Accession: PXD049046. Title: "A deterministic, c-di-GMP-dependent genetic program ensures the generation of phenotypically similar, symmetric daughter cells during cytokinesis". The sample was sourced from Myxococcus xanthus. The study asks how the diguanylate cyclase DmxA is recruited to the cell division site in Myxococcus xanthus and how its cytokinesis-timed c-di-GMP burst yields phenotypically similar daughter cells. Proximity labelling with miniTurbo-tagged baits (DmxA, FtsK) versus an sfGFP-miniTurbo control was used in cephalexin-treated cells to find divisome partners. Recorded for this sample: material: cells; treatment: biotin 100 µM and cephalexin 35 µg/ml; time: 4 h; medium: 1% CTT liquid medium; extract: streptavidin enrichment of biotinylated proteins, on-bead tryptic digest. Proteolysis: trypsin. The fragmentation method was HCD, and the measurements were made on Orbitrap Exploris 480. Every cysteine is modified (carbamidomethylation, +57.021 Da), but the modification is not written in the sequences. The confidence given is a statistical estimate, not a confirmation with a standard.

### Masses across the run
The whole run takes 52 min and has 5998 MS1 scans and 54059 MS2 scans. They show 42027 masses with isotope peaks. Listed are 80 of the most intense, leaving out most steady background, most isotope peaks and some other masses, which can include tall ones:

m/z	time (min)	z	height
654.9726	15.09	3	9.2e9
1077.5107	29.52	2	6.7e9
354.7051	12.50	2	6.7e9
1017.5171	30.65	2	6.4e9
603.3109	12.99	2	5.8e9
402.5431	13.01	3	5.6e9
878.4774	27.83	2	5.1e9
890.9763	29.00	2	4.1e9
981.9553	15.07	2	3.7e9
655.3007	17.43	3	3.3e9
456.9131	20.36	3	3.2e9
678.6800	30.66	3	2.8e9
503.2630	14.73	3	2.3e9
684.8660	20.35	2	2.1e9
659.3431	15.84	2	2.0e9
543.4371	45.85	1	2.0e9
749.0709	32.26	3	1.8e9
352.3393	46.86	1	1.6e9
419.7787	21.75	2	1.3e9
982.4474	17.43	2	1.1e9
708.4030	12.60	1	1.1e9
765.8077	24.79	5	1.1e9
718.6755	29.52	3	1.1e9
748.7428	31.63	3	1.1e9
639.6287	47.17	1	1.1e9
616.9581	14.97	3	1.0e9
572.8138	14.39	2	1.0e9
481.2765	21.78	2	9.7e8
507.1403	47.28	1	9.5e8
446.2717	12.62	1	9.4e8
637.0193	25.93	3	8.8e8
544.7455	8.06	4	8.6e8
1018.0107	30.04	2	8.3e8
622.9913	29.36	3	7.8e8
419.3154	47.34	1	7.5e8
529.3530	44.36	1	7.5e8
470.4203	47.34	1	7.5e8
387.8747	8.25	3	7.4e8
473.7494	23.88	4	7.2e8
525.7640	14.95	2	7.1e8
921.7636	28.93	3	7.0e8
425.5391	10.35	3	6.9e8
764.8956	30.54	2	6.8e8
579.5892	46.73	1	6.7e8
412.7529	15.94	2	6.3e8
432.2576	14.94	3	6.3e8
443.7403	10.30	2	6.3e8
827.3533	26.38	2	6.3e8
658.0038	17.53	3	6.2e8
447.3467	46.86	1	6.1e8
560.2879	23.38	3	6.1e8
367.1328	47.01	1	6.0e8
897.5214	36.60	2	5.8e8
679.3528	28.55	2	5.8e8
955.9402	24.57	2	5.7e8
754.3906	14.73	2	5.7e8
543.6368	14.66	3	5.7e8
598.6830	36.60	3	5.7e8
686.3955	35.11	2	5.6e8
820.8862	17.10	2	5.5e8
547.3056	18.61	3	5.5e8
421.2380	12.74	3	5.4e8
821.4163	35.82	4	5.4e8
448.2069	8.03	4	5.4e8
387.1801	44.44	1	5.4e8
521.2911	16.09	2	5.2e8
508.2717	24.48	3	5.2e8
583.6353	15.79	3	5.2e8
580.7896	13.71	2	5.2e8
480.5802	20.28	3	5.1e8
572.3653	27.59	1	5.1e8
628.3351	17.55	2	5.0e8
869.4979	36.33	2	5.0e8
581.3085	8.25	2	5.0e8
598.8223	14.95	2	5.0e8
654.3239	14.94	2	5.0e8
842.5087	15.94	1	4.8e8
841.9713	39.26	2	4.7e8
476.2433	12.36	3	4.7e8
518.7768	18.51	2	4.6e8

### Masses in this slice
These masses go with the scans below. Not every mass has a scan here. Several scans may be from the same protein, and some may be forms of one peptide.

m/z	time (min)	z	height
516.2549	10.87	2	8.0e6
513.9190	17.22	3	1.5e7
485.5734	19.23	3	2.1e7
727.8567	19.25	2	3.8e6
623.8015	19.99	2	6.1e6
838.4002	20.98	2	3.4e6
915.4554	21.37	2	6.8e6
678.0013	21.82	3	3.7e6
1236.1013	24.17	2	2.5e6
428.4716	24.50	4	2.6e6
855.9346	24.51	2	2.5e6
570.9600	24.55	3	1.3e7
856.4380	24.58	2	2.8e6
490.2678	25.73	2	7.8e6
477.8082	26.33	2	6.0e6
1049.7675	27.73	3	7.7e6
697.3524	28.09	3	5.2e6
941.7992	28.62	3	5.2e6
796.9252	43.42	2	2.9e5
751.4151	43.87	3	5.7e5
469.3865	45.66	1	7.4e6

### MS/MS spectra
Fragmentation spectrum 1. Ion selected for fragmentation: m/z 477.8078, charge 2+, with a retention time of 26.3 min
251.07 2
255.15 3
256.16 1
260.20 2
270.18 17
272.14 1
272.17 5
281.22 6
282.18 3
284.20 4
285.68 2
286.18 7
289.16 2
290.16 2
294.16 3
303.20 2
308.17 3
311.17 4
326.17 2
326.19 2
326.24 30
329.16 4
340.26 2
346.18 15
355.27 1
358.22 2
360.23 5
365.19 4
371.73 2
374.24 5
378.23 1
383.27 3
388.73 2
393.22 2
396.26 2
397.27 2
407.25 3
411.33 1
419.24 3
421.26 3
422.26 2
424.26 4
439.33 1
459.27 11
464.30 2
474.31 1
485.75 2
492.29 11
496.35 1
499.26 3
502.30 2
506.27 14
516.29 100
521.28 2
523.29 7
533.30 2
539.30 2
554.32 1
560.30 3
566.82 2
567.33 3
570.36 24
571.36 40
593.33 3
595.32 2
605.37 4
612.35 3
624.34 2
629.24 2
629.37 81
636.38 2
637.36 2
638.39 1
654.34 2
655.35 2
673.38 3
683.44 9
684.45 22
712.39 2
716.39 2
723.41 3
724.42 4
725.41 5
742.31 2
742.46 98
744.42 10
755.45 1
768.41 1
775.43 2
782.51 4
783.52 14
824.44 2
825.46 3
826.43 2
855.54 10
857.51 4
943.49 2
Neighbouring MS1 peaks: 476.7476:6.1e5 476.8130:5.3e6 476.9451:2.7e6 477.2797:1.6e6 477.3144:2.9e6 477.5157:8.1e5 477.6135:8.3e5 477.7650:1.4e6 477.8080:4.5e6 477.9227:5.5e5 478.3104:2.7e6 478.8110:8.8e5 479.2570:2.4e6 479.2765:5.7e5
Annotation: 516.29 [y5], 742.46 [y7], 629.37 [y6], 326.24 [b3], 346.18 [y3], 459.27 [y4], 855.54 [y8], 329.16 [y3-NH3], 284.20 [int(LLG)], 499.26 [y5-NH3], 612.35 [y6-NH3], 371.73 [y7^2], 340.26 [int(LLL)], 289.16 [y2], 272.14 [y2-NH3], 496.35 [b5], 411.33 [a4], 439.33 [b4]
Sequence: VLLLGLGNR (confident, 99%)
Source protein: Probable cytosol aminopeptidase (pepA, Q1D2K4)
Further peaks fit a co-eluting peptide: GLVLPVGGIK/2 at m/z 476.81, with 260.20 [y2], 270.18 [b3], 374.24 [y4], 383.27 [b4], 570.36 [y6], 683.44 [y7], 782.51 [y8]

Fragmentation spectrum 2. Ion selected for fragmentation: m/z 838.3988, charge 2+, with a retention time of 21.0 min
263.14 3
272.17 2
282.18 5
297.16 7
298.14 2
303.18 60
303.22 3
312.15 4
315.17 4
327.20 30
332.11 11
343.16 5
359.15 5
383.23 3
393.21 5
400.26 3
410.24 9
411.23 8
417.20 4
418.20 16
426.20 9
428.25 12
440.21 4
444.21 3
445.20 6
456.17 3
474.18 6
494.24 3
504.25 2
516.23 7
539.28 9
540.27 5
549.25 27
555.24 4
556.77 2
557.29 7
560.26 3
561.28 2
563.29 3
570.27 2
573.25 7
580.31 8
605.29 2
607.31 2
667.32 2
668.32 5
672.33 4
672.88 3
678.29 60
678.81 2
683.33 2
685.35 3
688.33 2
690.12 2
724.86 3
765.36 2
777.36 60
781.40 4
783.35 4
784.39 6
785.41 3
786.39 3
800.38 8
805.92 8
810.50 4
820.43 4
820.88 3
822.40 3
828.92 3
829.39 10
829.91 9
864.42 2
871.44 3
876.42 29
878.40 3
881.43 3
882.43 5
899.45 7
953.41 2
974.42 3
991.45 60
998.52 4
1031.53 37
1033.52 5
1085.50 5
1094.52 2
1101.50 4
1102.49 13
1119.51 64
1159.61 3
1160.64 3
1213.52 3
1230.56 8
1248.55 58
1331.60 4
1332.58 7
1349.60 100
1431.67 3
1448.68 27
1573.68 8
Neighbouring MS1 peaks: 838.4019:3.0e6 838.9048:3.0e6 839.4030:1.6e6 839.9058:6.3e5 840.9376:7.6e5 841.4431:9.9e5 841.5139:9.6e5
Annotation: 1349.60 [y11], 1119.51 [y9], 303.18 [y2], 678.29 [y5], 991.45 [y8], 777.36 [y6], 1248.55 [y10], 327.20 [b3], 876.42 [y7], 549.25 [y4], 1448.68 [y12], 418.20 [y3], 1102.49 [y9-NH3], 428.25 [b4], 829.39 [precursor-H2O^2], 410.24 [b4-H2O], 539.28 [b5-H2O], 411.23 [b4-NH3], 800.38 [b7], 1332.58 [y11-NH3], 899.45 [b8], 474.18 [int(TEQD)], 343.16 [int(QDV)], 540.27 [b5-NH3], 882.43 [b8-NH3], 359.15 [int(TEQ)], 668.32 [b6-NH3], 1331.60 [y11-H2O], 998.52 [b9], 783.35 [b7-NH3], 1101.50 [y9-H2O], 400.26 [a4], 444.21 [int(NVTE)], 560.26 [y9^2], 685.35 [b6], 974.42 [y8-NH3]
Sequence: LNVTEQDVVEMDQR (confident, 99%)
Source protein: RNA polymerase sigma factor (BHS09_29345, A0AAE6KUS7)

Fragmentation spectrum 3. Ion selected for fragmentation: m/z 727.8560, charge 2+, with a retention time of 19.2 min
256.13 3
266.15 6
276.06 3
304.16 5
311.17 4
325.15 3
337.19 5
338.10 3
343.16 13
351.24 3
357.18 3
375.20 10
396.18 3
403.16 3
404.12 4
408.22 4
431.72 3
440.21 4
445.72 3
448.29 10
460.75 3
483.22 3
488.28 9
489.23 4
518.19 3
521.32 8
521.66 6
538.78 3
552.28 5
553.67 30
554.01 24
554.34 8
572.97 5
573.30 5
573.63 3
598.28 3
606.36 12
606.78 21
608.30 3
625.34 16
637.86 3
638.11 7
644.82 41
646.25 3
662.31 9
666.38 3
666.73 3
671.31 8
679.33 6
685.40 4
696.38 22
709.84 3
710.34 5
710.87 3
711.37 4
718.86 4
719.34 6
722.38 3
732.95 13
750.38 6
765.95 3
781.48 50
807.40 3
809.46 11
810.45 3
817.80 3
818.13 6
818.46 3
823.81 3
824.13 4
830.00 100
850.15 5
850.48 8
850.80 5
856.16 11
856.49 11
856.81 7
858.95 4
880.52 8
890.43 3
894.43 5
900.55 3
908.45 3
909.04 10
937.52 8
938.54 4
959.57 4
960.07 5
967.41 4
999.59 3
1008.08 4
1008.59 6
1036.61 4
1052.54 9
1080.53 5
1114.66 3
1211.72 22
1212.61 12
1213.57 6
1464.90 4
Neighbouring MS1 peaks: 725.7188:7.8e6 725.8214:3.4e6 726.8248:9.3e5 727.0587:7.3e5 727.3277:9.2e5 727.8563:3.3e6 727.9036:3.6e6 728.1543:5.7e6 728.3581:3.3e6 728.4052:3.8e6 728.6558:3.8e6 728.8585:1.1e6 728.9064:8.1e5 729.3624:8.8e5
Annotation: 696.38 [y6], 606.78 [y10^2], 625.34 [y5], 809.46 [y7], 375.20 [y3], 1052.54 [y9], 662.31 [y11-H2O^2], 488.28 [y4], 937.52 [y8], 671.31 [y11^2], 719.34 [precursor-NH3^2], 1080.53 [b9], 304.16 [y2], 404.12 [int(CDQ)], 718.86 [precursor-H2O^2], 967.41 [b8], 598.28 [y10-NH3^2], 518.19 [b4], 403.16 [b3], 357.18 [int(DQL)], 460.75 [y8-NH3^2], 646.25 [b5], 608.30 [y5-NH3]
Sequence: LECDQLAHLAER (confident, 99%)
Source protein: Uncharacterized protein (MXAN_2098, Q1DAJ7)

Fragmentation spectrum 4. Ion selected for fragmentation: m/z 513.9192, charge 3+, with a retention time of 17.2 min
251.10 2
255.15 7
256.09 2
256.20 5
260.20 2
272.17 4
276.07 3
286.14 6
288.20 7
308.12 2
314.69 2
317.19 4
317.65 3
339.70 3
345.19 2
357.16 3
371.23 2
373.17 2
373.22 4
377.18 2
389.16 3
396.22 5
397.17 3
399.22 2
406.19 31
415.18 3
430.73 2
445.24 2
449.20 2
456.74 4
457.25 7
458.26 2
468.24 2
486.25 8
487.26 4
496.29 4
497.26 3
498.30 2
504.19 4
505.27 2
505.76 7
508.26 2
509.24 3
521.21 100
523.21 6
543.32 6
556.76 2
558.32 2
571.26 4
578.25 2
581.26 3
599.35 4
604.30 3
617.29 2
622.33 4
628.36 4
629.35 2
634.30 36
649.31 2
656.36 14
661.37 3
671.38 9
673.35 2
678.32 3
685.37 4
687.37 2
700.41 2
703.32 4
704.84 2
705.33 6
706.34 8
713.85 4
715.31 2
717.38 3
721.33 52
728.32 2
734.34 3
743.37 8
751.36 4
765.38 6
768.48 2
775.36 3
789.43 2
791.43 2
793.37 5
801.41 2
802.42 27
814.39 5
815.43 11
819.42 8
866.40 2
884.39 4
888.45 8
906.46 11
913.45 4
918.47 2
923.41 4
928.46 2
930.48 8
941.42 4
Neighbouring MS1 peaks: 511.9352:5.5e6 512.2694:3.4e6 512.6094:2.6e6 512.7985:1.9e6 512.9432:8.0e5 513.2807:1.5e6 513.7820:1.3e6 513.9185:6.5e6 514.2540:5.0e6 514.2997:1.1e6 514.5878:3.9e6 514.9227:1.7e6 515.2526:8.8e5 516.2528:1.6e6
Annotation: 521.21 [y4], 721.33 [y6], 634.30 [y5], 406.19 [y3], 656.36 [b6], 906.46 [b8], 888.45 [b8-H2O], 819.42 [b7], 486.25 [b4], 286.14 [int(DIG)], 884.39 [y7], 941.42 [y8], 923.41 [y8-H2O], 703.32 [y6-H2O], 504.19 [y4-NH3], 415.18 [int(EDIG)], 317.65 [y5^2], 389.16 [y3-NH3], 276.07 [int(DC)], 251.10 [int(YS)], 791.43 [a7], 468.24 [b4-H2O], 373.17 [int(KED)], 704.84 [y12-H2O^2], 371.23 [b3], 308.12 [int(GYS)], 801.41 [b7-H2O], 458.26 [a4], 449.20 [int(DIGY)]
Sequence: IKEDIGYSIDCAR (confident, 99%)
Source protein: Uncharacterized protein (MXAN_2098, Q1DAJ7)

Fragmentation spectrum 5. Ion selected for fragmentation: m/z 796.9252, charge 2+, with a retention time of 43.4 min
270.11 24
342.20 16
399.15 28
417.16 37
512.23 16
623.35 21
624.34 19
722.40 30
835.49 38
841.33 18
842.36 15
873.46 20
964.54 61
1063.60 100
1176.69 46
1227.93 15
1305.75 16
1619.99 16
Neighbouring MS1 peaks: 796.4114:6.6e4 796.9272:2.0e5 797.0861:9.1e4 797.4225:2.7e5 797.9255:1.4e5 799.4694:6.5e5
Annotation: 1063.60 [y9], 964.54 [y8], 1176.69 [y10], 835.49 [y7], 417.16 [b4], 722.40 [y6], 399.15 [b4-H2O], 270.11 [b3-H2O], 623.35 [y5], 512.23 [b5-H2O], 1305.75 [y11], 342.20 [int(EIV)]
Sequence: ESAEIVELVFDTLK (confident, 99%)
Source protein: Integration host factor subunit alpha (ihfA, Q9K4Q3)

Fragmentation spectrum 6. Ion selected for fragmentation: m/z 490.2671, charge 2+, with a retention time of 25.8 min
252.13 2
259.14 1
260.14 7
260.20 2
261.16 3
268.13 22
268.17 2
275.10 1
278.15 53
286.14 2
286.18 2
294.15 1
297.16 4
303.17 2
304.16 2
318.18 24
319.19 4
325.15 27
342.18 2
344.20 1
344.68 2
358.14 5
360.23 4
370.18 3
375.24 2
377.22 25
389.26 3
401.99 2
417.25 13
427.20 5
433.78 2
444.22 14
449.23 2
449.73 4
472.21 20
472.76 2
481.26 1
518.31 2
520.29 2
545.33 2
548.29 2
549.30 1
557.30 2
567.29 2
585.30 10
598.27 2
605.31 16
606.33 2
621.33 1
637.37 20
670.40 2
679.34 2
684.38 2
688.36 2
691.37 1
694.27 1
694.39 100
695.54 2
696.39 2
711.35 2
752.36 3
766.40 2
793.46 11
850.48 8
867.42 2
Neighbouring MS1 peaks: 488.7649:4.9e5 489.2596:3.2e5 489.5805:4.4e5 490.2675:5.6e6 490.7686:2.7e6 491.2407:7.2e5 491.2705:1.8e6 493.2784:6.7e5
Annotation: 694.39 [y6], 278.15 [y2], 325.15 [b4-H2O], 377.22 [y3], 318.18 [int(GFL)], 268.13 [b3-H2O], 472.21 [b5-H2O], 637.37 [y5], 417.25 [int(VGFL)], 793.46 [y7], 585.30 [b6-H2O], 850.48 [y8], 260.14 [y2-H2O], 319.19 [y5^2], 360.23 [int(FLV)], 261.16 [int(FL)], 304.16 [int(VGF)], 286.14 [b3], 481.26 [precursor-H2O^2], 344.20 [int(LVM)]
Sequence: EGVGFLVMK (confident, 99%)
Source protein: Uncharacterized protein (MXAN_2098, Q1DAJ7)

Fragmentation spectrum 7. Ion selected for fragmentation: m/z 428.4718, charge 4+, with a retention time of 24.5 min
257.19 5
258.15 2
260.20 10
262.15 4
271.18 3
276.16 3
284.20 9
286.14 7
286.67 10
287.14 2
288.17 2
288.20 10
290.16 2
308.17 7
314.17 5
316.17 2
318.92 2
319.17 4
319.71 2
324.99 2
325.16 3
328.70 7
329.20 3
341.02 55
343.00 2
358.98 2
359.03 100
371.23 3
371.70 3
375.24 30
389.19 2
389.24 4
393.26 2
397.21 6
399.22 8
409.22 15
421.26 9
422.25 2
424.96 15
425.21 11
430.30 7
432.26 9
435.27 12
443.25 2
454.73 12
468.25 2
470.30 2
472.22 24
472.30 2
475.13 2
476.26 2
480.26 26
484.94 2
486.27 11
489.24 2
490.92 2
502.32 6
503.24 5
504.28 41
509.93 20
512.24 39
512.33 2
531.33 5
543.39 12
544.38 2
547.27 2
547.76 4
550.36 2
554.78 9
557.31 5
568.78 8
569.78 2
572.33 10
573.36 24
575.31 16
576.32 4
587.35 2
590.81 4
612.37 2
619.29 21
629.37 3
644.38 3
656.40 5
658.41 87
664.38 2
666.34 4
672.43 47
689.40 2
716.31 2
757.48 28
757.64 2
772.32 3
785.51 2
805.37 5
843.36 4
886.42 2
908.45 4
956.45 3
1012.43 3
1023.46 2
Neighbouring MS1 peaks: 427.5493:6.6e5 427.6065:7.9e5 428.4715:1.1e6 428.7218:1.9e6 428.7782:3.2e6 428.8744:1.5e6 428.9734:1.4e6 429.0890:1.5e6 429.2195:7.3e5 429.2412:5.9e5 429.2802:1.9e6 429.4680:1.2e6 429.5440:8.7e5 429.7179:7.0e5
Annotation: 504.28 [y4], 512.24 [b9^2], 375.24 [y3], 575.31 [y5], 454.73 [b8^2], 486.27 [y4-H2O], 288.20 [y2], 421.26 [b4], 284.20 [int(GLL)], 568.78 [b10^2], 308.17 [b3], 397.21 [b7^2], 503.24 [b9-H2O^2], 557.31 [y5-H2O], 314.17 [int(LAE)], 908.45 [b8], 271.18 [y2-NH3], 393.26 [a4], 470.30 [int(LLKD)], 664.38 [b6], 475.13 [int(DEDD)], 290.16 [b3-H2O]
Sequence: HGLLKDEDDLAESLR (confident, 99%)
Source protein: Uncharacterized protein (MXAN_2098, Q1DAJ7)

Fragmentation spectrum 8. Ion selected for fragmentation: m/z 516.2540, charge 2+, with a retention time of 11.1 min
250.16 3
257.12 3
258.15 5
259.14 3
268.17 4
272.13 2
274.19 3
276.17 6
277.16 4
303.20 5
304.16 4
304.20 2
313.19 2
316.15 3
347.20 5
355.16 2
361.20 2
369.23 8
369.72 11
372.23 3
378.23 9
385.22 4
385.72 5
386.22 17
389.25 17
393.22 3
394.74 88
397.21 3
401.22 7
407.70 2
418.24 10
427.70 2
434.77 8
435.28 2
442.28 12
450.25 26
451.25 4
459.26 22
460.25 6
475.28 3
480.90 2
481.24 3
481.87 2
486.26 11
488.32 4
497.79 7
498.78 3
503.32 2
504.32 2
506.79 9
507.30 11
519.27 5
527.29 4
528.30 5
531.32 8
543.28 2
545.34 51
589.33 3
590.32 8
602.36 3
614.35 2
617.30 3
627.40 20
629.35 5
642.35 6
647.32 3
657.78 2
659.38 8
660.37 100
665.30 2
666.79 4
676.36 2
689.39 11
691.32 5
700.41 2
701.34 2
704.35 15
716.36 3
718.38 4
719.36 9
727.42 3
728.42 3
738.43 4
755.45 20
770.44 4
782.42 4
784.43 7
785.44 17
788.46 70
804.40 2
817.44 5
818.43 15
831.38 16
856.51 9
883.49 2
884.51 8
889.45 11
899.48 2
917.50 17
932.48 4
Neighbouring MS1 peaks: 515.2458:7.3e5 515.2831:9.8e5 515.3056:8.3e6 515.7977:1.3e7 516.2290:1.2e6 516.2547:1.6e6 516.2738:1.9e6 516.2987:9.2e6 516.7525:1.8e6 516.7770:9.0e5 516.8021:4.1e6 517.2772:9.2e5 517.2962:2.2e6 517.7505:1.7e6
Annotation: 831.38 [y7], 304.16 [y2], 316.15 [b3], 716.36 [y6], 397.21 [b4-H2O]
Sequence: TVDVTPDER (probable, 90%)
Source protein: DUF1285 domain-containing protein (BHS09_07110, A0AAE6KR56)
Further peaks fit a co-eluting peptide: LEKDGVLTR/2 at m/z 515.80, with 276.17 [y2], 389.25 [y3], 486.26 [b4], 488.32 [y4], 543.28 [b5], 545.34 [y5], 642.35 [b6], 660.37 [y6], 788.46 [y7], 917.50 [y8]

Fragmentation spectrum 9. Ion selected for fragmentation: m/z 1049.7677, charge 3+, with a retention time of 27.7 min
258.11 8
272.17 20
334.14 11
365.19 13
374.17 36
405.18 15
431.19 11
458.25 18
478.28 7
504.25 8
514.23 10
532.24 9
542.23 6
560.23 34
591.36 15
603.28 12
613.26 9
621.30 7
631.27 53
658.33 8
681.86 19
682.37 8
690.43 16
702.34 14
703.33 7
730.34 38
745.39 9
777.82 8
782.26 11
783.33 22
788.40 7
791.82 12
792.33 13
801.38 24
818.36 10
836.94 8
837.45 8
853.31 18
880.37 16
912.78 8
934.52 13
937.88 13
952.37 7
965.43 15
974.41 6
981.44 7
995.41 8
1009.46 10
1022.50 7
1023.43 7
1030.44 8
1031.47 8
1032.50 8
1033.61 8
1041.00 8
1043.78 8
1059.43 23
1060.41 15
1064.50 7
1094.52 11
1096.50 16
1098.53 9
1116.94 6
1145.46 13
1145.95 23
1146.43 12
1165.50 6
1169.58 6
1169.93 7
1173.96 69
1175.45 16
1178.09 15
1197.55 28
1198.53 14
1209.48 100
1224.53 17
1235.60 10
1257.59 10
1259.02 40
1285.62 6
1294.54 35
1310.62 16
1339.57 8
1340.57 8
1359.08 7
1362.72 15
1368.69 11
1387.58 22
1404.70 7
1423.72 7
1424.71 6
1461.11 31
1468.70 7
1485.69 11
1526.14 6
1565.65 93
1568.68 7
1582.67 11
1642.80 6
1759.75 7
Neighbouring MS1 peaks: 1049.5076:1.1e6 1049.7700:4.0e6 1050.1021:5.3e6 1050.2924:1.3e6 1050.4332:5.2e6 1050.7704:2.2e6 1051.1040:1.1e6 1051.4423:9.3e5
Annotation: 1209.48 [y22^2], 1565.65 [y12], 1173.96 [y21^2], 631.27 [b6], 1259.02 [y23^2], 730.34 [b7], 374.17 [b3], 1294.54 [y24^2], 560.23 [b5], 1461.11 [y27^2], 801.38 [b8], 1059.43 [y18^2], 783.33 [y12^2], 1387.58 [y26^2], 272.17 [y2], 458.25 [y3], 1224.53 [y9], 880.37 [y14^2], 405.18 [int(FGEA)], 965.43 [y7], 702.34 [a7], 792.33 [b17^2 iso1], 937.88 [y15^2], 1145.46 [y20^2], 603.28 [a6], 791.82 [b17^2], 334.14 [int(EFG)], 1582.67 [b17], 431.19 [b4], 818.36 [y6], 532.24 [a5], 613.26 [b6-H2O], 658.33 [y5], 258.11 [int(GEA)], 995.41 [y16^2], 1340.57 [y10 iso1], 1043.78 [precursor-H2O^3], 1030.44 [b11], 1339.57 [y10], 1359.08 [y25^2], 1759.75 [y14], 1064.50 [y8], 1116.94 [y19^2], 542.23 [b5-H2O]
Sequence: PEFGEAVAGGDGADDGHPEDCVFCAEWPR (confident, 99%)
Source protein: Uncharacterized protein (MXAN_2098, Q1DAJ7)

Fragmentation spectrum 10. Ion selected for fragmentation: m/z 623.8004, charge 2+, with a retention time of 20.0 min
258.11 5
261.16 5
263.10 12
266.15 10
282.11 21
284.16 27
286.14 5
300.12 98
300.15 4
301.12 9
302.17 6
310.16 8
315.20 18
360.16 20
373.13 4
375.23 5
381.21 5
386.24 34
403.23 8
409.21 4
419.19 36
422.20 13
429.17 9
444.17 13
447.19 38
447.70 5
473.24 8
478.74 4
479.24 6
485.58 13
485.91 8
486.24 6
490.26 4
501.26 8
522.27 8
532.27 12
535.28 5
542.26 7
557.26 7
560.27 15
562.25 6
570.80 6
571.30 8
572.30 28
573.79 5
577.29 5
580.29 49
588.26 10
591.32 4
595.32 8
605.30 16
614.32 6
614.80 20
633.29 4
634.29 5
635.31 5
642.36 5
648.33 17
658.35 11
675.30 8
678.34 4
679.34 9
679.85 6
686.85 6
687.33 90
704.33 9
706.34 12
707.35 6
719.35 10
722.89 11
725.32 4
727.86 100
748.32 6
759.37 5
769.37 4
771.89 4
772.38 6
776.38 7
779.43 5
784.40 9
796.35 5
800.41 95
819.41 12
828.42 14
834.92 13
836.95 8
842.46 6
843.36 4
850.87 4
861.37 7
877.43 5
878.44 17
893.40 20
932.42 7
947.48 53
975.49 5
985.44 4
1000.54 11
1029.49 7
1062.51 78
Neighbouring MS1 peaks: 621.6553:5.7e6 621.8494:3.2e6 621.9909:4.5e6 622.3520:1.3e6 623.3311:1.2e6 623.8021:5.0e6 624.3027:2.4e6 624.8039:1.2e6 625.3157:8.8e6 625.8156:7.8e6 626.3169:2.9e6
Annotation: 300.12 [b3], 800.41 [y8], 687.33 [y7], 1062.51 [y10], 947.48 [y9], 580.29 [y11^2], 447.19 [b4], 419.19 [a4], 386.24 [y4], 572.30 [y6], 282.11 [b3-H2O], 360.16 [int(PDF)], 614.80 [precursor-H2O^2], 315.20 [y3], 560.27 [b5], 263.10 [int(DF)], 532.27 [a5], 588.26 [int(PDFLD)], 429.17 [b4-H2O], 501.26 [y5], 473.24 [int(PDFL)], 675.30 [b6], 542.26 [b5-H2O], 861.37 [b8], 258.11 [int(ADA)], 261.16 [int(FL)], 843.36 [b8-H2O]
Sequence: SPDFLDADAAPK (confident, 99%)
Source protein: YceI family protein (HNV28_06990, A0A7Y4MPN7)

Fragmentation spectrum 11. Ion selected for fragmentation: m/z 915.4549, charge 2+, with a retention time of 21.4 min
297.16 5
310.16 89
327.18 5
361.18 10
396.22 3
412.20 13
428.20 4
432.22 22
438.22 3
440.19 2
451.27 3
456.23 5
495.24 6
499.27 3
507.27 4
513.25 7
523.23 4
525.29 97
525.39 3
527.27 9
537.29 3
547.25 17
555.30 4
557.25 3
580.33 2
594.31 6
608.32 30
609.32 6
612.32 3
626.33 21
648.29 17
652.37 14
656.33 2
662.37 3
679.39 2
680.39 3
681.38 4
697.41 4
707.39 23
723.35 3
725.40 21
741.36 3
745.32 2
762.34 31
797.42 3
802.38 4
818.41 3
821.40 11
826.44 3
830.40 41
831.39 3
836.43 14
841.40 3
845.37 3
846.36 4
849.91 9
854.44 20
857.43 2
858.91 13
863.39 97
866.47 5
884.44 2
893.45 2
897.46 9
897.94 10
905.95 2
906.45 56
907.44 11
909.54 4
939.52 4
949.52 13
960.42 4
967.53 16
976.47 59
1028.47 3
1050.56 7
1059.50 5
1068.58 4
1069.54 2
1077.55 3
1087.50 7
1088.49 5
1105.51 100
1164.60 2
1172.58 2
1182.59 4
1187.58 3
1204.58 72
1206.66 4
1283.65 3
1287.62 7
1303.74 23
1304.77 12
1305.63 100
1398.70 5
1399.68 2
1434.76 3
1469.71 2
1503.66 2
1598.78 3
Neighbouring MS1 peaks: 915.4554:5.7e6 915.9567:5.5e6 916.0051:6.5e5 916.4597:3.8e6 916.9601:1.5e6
Annotation: 1305.63 [y12], 1105.51 [y10], 863.39 [y8], 525.29 [b3], 1204.58 [y11], 976.47 [y9], 906.45 [precursor-H2O^2], 830.40 [y13^2], 762.34 [y7], 608.32 [b4-H2O], 707.39 [b5-H2O], 432.22 [y4], 725.40 [b5], 626.33 [b4], 854.44 [b6], 648.29 [y6], 547.25 [y5], 967.53 [b7], 836.43 [b6-H2O], 412.20 [int(GK[+226.0776])], 858.91 [y14^2], 949.52 [b7-H2O], 821.40 [y13-H2O^2], 361.18 [y3], 849.91 [y14-H2O^2], 513.25 [int(GK[+226.0776]T)], 1087.50 [y10-H2O], 1050.56 [b8-H2O], 1287.62 [y12-H2O], 495.24 [int(GK[+226.0776]T-H2O)], 1088.49 [y10-NH3], 456.23 [int(K[+226.0776]T)], 1398.70 [b11], 507.27 [b3-H2O], 846.36 [y8-NH3], 697.41 [a5], 1068.58 [b8], 555.30 [int(K[+226.0776]TV)], 1598.78 [b13], 1283.65 [b10], 438.22 [int(K[+226.0776]T-H2O)], 845.37 [y8-H2O], 612.32 [int(GK[+226.0776]TV)], 537.29 [int(K[+226.0776]TV-H2O)], 1164.60 [b9-H2O]
Sequence: LGK[+226.0776]TVEITNTDAEGR (probable, 90%)
Source protein: Probable cytosol aminopeptidase (pepA, Q1D2K4)

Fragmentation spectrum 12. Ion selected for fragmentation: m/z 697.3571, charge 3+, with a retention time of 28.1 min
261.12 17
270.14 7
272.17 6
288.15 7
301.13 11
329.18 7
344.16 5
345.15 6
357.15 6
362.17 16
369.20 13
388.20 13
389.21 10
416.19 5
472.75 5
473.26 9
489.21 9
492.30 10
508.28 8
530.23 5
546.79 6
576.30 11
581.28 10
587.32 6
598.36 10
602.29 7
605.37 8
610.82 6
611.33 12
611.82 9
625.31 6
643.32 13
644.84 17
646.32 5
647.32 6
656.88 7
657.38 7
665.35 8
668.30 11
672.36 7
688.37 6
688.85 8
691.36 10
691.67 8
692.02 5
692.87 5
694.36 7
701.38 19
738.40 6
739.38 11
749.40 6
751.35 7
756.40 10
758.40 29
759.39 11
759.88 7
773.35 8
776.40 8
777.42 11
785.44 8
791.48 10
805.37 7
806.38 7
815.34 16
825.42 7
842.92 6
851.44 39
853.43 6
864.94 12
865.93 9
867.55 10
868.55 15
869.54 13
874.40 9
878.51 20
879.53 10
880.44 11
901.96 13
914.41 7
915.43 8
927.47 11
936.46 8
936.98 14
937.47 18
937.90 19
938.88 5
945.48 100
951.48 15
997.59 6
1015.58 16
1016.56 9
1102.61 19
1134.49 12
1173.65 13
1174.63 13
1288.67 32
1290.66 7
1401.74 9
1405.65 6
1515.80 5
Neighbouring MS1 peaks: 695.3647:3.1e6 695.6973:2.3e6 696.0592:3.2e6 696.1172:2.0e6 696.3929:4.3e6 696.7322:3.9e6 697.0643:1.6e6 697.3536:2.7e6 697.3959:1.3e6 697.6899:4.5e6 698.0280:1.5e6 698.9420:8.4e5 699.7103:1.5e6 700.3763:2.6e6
Annotation: 945.48 [y17^2], 851.44 [y15^2], 1288.67 [y12], 758.40 [y14^2], 878.51 [y8], 1102.61 [y10], 701.38 [y13^2], 937.47 [y17-NH3^2 iso1], 644.84 [y12^2], 1015.58 [y9], 936.98 [y17-NH3^2], 901.96 [y16^2], 1173.65 [y11], 791.48 [y7], 691.36 [precursor-H2O^3], 492.30 [y4], 489.21 [int(STWN)], 1401.74 [y13], 936.46 [y17-H2O^2], 508.28 [y9^2], 605.37 [y5], 270.14 [b3-H2O], 288.15 [b3], 842.92 [y15-NH3^2], 749.40 [y14-H2O^2], 587.32 [y11^2], 1515.80 [y14], 692.87 [y13-NH3^2]
Sequence: TVSTWNIDASHSSVLFVAR (confident, 99%)
Source protein: YceI family protein (HNV28_06990, A0A7Y4MPN7)

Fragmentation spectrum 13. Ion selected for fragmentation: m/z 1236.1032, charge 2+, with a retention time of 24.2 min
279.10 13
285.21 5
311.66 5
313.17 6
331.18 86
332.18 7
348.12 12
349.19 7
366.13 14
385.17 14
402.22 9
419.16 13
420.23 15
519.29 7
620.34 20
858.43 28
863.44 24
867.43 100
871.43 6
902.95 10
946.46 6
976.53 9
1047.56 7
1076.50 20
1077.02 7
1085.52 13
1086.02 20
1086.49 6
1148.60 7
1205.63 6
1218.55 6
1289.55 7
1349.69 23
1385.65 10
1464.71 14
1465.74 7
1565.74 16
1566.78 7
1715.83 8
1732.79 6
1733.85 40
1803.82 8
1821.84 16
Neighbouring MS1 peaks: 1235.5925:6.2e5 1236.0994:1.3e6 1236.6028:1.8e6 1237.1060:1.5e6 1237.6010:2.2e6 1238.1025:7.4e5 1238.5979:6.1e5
Annotation: nothing assigned
Sequence: unidentified

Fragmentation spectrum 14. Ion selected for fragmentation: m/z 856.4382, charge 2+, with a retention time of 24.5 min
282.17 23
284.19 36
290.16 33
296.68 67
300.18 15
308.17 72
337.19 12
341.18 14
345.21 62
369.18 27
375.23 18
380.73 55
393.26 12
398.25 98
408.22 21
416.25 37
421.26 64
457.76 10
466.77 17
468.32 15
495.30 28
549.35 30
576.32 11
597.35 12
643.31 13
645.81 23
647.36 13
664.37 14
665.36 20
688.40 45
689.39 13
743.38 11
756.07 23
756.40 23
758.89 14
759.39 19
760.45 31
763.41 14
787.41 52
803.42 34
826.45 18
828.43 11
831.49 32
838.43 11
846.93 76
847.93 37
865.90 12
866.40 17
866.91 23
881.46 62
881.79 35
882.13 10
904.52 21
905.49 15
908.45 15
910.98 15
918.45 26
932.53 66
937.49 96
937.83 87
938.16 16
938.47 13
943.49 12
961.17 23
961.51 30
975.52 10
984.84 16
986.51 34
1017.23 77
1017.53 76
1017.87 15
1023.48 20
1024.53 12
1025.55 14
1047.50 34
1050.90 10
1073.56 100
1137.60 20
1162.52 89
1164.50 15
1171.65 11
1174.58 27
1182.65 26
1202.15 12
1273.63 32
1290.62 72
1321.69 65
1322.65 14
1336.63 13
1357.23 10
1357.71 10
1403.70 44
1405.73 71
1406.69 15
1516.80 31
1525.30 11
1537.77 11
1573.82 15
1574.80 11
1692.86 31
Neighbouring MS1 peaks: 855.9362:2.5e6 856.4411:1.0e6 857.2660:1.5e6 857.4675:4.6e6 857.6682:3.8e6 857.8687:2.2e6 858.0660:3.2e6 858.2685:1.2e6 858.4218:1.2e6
Annotation: 1162.52 [y10], 846.93 [precursor-H2O^2], 1290.62 [y11], 308.17 [b3], 421.26 [b4], 787.41 [y14^2], 688.40 [y6], 1403.70 [y12], 1047.50 [y9], 803.42 [y7], 290.16 [b3-H2O], 1516.80 [y13], 549.35 [b5], 918.45 [y8], 645.81 [y11^2], 1023.48 [b9], 759.39 [y13^2 iso1], 375.23 [y3], 1573.82 [y14], 908.45 [b8], 758.89 [y13^2], 664.37 [b6], 1336.63 [b12], 647.36 [b6-NH3], 393.26 [a4]
Sequence: HGLLKDEDDLAESLR at M+1 (confident, 99%)
Source protein: Uncharacterized protein (MXAN_2098, Q1DAJ7)

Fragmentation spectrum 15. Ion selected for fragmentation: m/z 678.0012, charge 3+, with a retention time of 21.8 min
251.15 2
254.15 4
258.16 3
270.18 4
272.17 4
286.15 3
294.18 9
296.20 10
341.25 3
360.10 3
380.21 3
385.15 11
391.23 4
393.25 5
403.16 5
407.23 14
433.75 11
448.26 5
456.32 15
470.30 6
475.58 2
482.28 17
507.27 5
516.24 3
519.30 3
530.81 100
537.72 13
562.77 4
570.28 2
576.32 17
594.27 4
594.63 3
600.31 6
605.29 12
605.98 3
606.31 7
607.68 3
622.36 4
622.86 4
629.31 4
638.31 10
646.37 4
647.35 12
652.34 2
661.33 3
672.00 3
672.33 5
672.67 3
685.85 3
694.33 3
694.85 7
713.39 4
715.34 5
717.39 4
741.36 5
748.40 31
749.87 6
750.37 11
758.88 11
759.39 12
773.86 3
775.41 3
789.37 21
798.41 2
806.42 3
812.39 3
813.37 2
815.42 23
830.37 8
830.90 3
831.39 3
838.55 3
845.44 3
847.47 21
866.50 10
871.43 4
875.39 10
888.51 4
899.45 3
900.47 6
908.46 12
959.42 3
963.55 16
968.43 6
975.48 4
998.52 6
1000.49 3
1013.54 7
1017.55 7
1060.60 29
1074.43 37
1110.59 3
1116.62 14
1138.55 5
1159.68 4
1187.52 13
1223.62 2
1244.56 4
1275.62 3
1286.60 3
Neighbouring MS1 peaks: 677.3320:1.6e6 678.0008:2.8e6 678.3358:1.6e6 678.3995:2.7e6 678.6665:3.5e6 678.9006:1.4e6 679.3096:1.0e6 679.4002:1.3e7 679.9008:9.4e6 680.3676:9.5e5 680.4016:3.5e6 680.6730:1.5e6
Annotation: 815.42 [y13^2], 407.23 [y3], 908.46 [y14^2], 385.15 [b3-H2O], 750.37 [y12-NH3^2], 758.88 [y12^2], 638.31 [y10^2], 694.85 [y11^2], 749.87 [y12-H2O^2], 403.16 [b3], 1138.55 [y9], 672.33 [precursor-NH3^3], 629.31 [y10-H2O^2], 622.36 [y5], 975.48 [y8], 380.21 [y6^2], 605.98 [y14^3], 516.24 [b4], 672.00 [precursor-H2O^3], 1275.62 [y10], 806.42 [y13-H2O^2], 899.45 [y14-H2O^2], 685.85 [y11-H2O^2]
Sequence: DTWLQLHYTDHSKPYK (confident, 99%)
Source protein: Uncharacterized protein (MXAN_2098, Q1DAJ7)

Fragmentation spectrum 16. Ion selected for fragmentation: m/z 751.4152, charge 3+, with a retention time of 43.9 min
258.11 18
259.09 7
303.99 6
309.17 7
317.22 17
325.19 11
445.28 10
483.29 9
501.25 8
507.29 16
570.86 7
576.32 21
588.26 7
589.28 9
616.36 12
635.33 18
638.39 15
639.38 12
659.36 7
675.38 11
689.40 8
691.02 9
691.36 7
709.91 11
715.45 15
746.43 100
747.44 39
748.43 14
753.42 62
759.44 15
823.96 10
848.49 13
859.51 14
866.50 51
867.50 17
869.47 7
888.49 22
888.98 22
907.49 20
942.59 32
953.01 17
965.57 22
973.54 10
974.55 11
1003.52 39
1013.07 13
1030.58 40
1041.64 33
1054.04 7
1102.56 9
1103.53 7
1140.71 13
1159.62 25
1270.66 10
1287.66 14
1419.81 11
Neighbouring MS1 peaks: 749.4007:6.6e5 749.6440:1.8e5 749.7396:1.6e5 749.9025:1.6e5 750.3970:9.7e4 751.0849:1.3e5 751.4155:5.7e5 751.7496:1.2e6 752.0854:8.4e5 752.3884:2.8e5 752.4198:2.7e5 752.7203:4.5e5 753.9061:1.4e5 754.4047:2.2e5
Annotation: 746.43 [y7], 753.42 [b7], 866.50 [b8], 1030.58 [y10], 1159.62 [y11], 965.57 [b9], 576.32 [y5], 635.33 [y12-H2O^2], 258.11 [int(QE)], 317.22 [y3], 507.29 [b5-H2O], 638.39 [b6], 859.51 [y8], 1287.66 [y12], 848.49 [b8-H2O], 639.38 [int(PLSLLD)], 325.19 [b3], 974.55 [y9 iso1], 445.28 [y4], 1270.66 [y12-NH3], 973.54 [y9], 689.40 [y6]
Sequence: NPLSLLDLVQEGNIGLMQAVK (confident, 99%)
Source protein: RNA polymerase sigma factor (BHS09_29345, A0AAE6KUS7)

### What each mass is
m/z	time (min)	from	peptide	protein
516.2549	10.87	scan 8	TVDVTPDER	DUF1285 domain-containing protein (A0AAE6KR56)
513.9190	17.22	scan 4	IKEDIGYSIDCAR	Uncharacterized protein (Q1DAJ7)
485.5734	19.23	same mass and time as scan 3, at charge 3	LECDQLAHLAER	Uncharacterized protein (Q1DAJ7)
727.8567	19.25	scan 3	LECDQLAHLAER	Uncharacterized protein (Q1DAJ7)
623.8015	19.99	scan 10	SPDFLDADAAPK	YceI family protein (A0A7Y4MPN7)
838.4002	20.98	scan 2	LNVTEQDVVEMDQR	RNA polymerase sigma factor (A0AAE6KUS7)
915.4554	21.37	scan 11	LGK[+226.0776]TVEITNTDAEGR	pepA
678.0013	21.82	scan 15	DTWLQLHYTDHSKPYK	Uncharacterized protein (Q1DAJ7)
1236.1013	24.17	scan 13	no label	-
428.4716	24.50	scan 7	HGLLKDEDDLAESLR	Uncharacterized protein (Q1DAJ7)
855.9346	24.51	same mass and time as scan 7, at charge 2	HGLLKDEDDLAESLR	Uncharacterized protein (Q1DAJ7)
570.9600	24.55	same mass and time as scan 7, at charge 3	HGLLKDEDDLAESLR	Uncharacterized protein (Q1DAJ7)
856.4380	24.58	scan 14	HGLLKDEDDLAESLR at M+1	Uncharacterized protein (Q1DAJ7)
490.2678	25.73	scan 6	EGVGFLVMK	Uncharacterized protein (Q1DAJ7)
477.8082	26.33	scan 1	VLLLGLGNR	pepA
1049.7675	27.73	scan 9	PEFGEAVAGGDGADDGHPEDCVFCAEWPR	Uncharacterized protein (Q1DAJ7)
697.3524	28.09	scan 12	TVSTWNIDASHSSVLFVAR	YceI family protein (A0A7Y4MPN7)
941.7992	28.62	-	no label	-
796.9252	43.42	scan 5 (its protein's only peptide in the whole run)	ESAEIVELVFDTLK	ihfA (rests on one peptide)
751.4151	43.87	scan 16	NPLSLLDLVQEGNIGLMQAVK	RNA polymerase sigma factor (A0AAE6KUS7)
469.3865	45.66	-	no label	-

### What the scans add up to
- Scans 1 and 11: 2 peptides of Probable cytosol aminopeptidase (pepA, Q1D2K4). These scans cover residues 76-84 and 345-359 of its 531 residues.
- Scans 2 and 16: 2 peptides of RNA polymerase sigma factor (BHS09_29345, A0AAE6KUS7). These scans cover residues 142-162 and 233-246 of its 368 residues.
- Scans 3, 4, 6, 7, 9, 14 and 15: 6 peptides of Uncharacterized protein (MXAN_2098, Q1DAJ7). These scans cover residues 2-30, 39-53, 125-137, 177-201 and 214-225 of its 302 residues.
- Scans 10 and 12: 2 peptides of YceI family protein (HNV28_06990, A0A7Y4MPN7). These scans cover residues 2-20 and 72-83 of its 178 residues.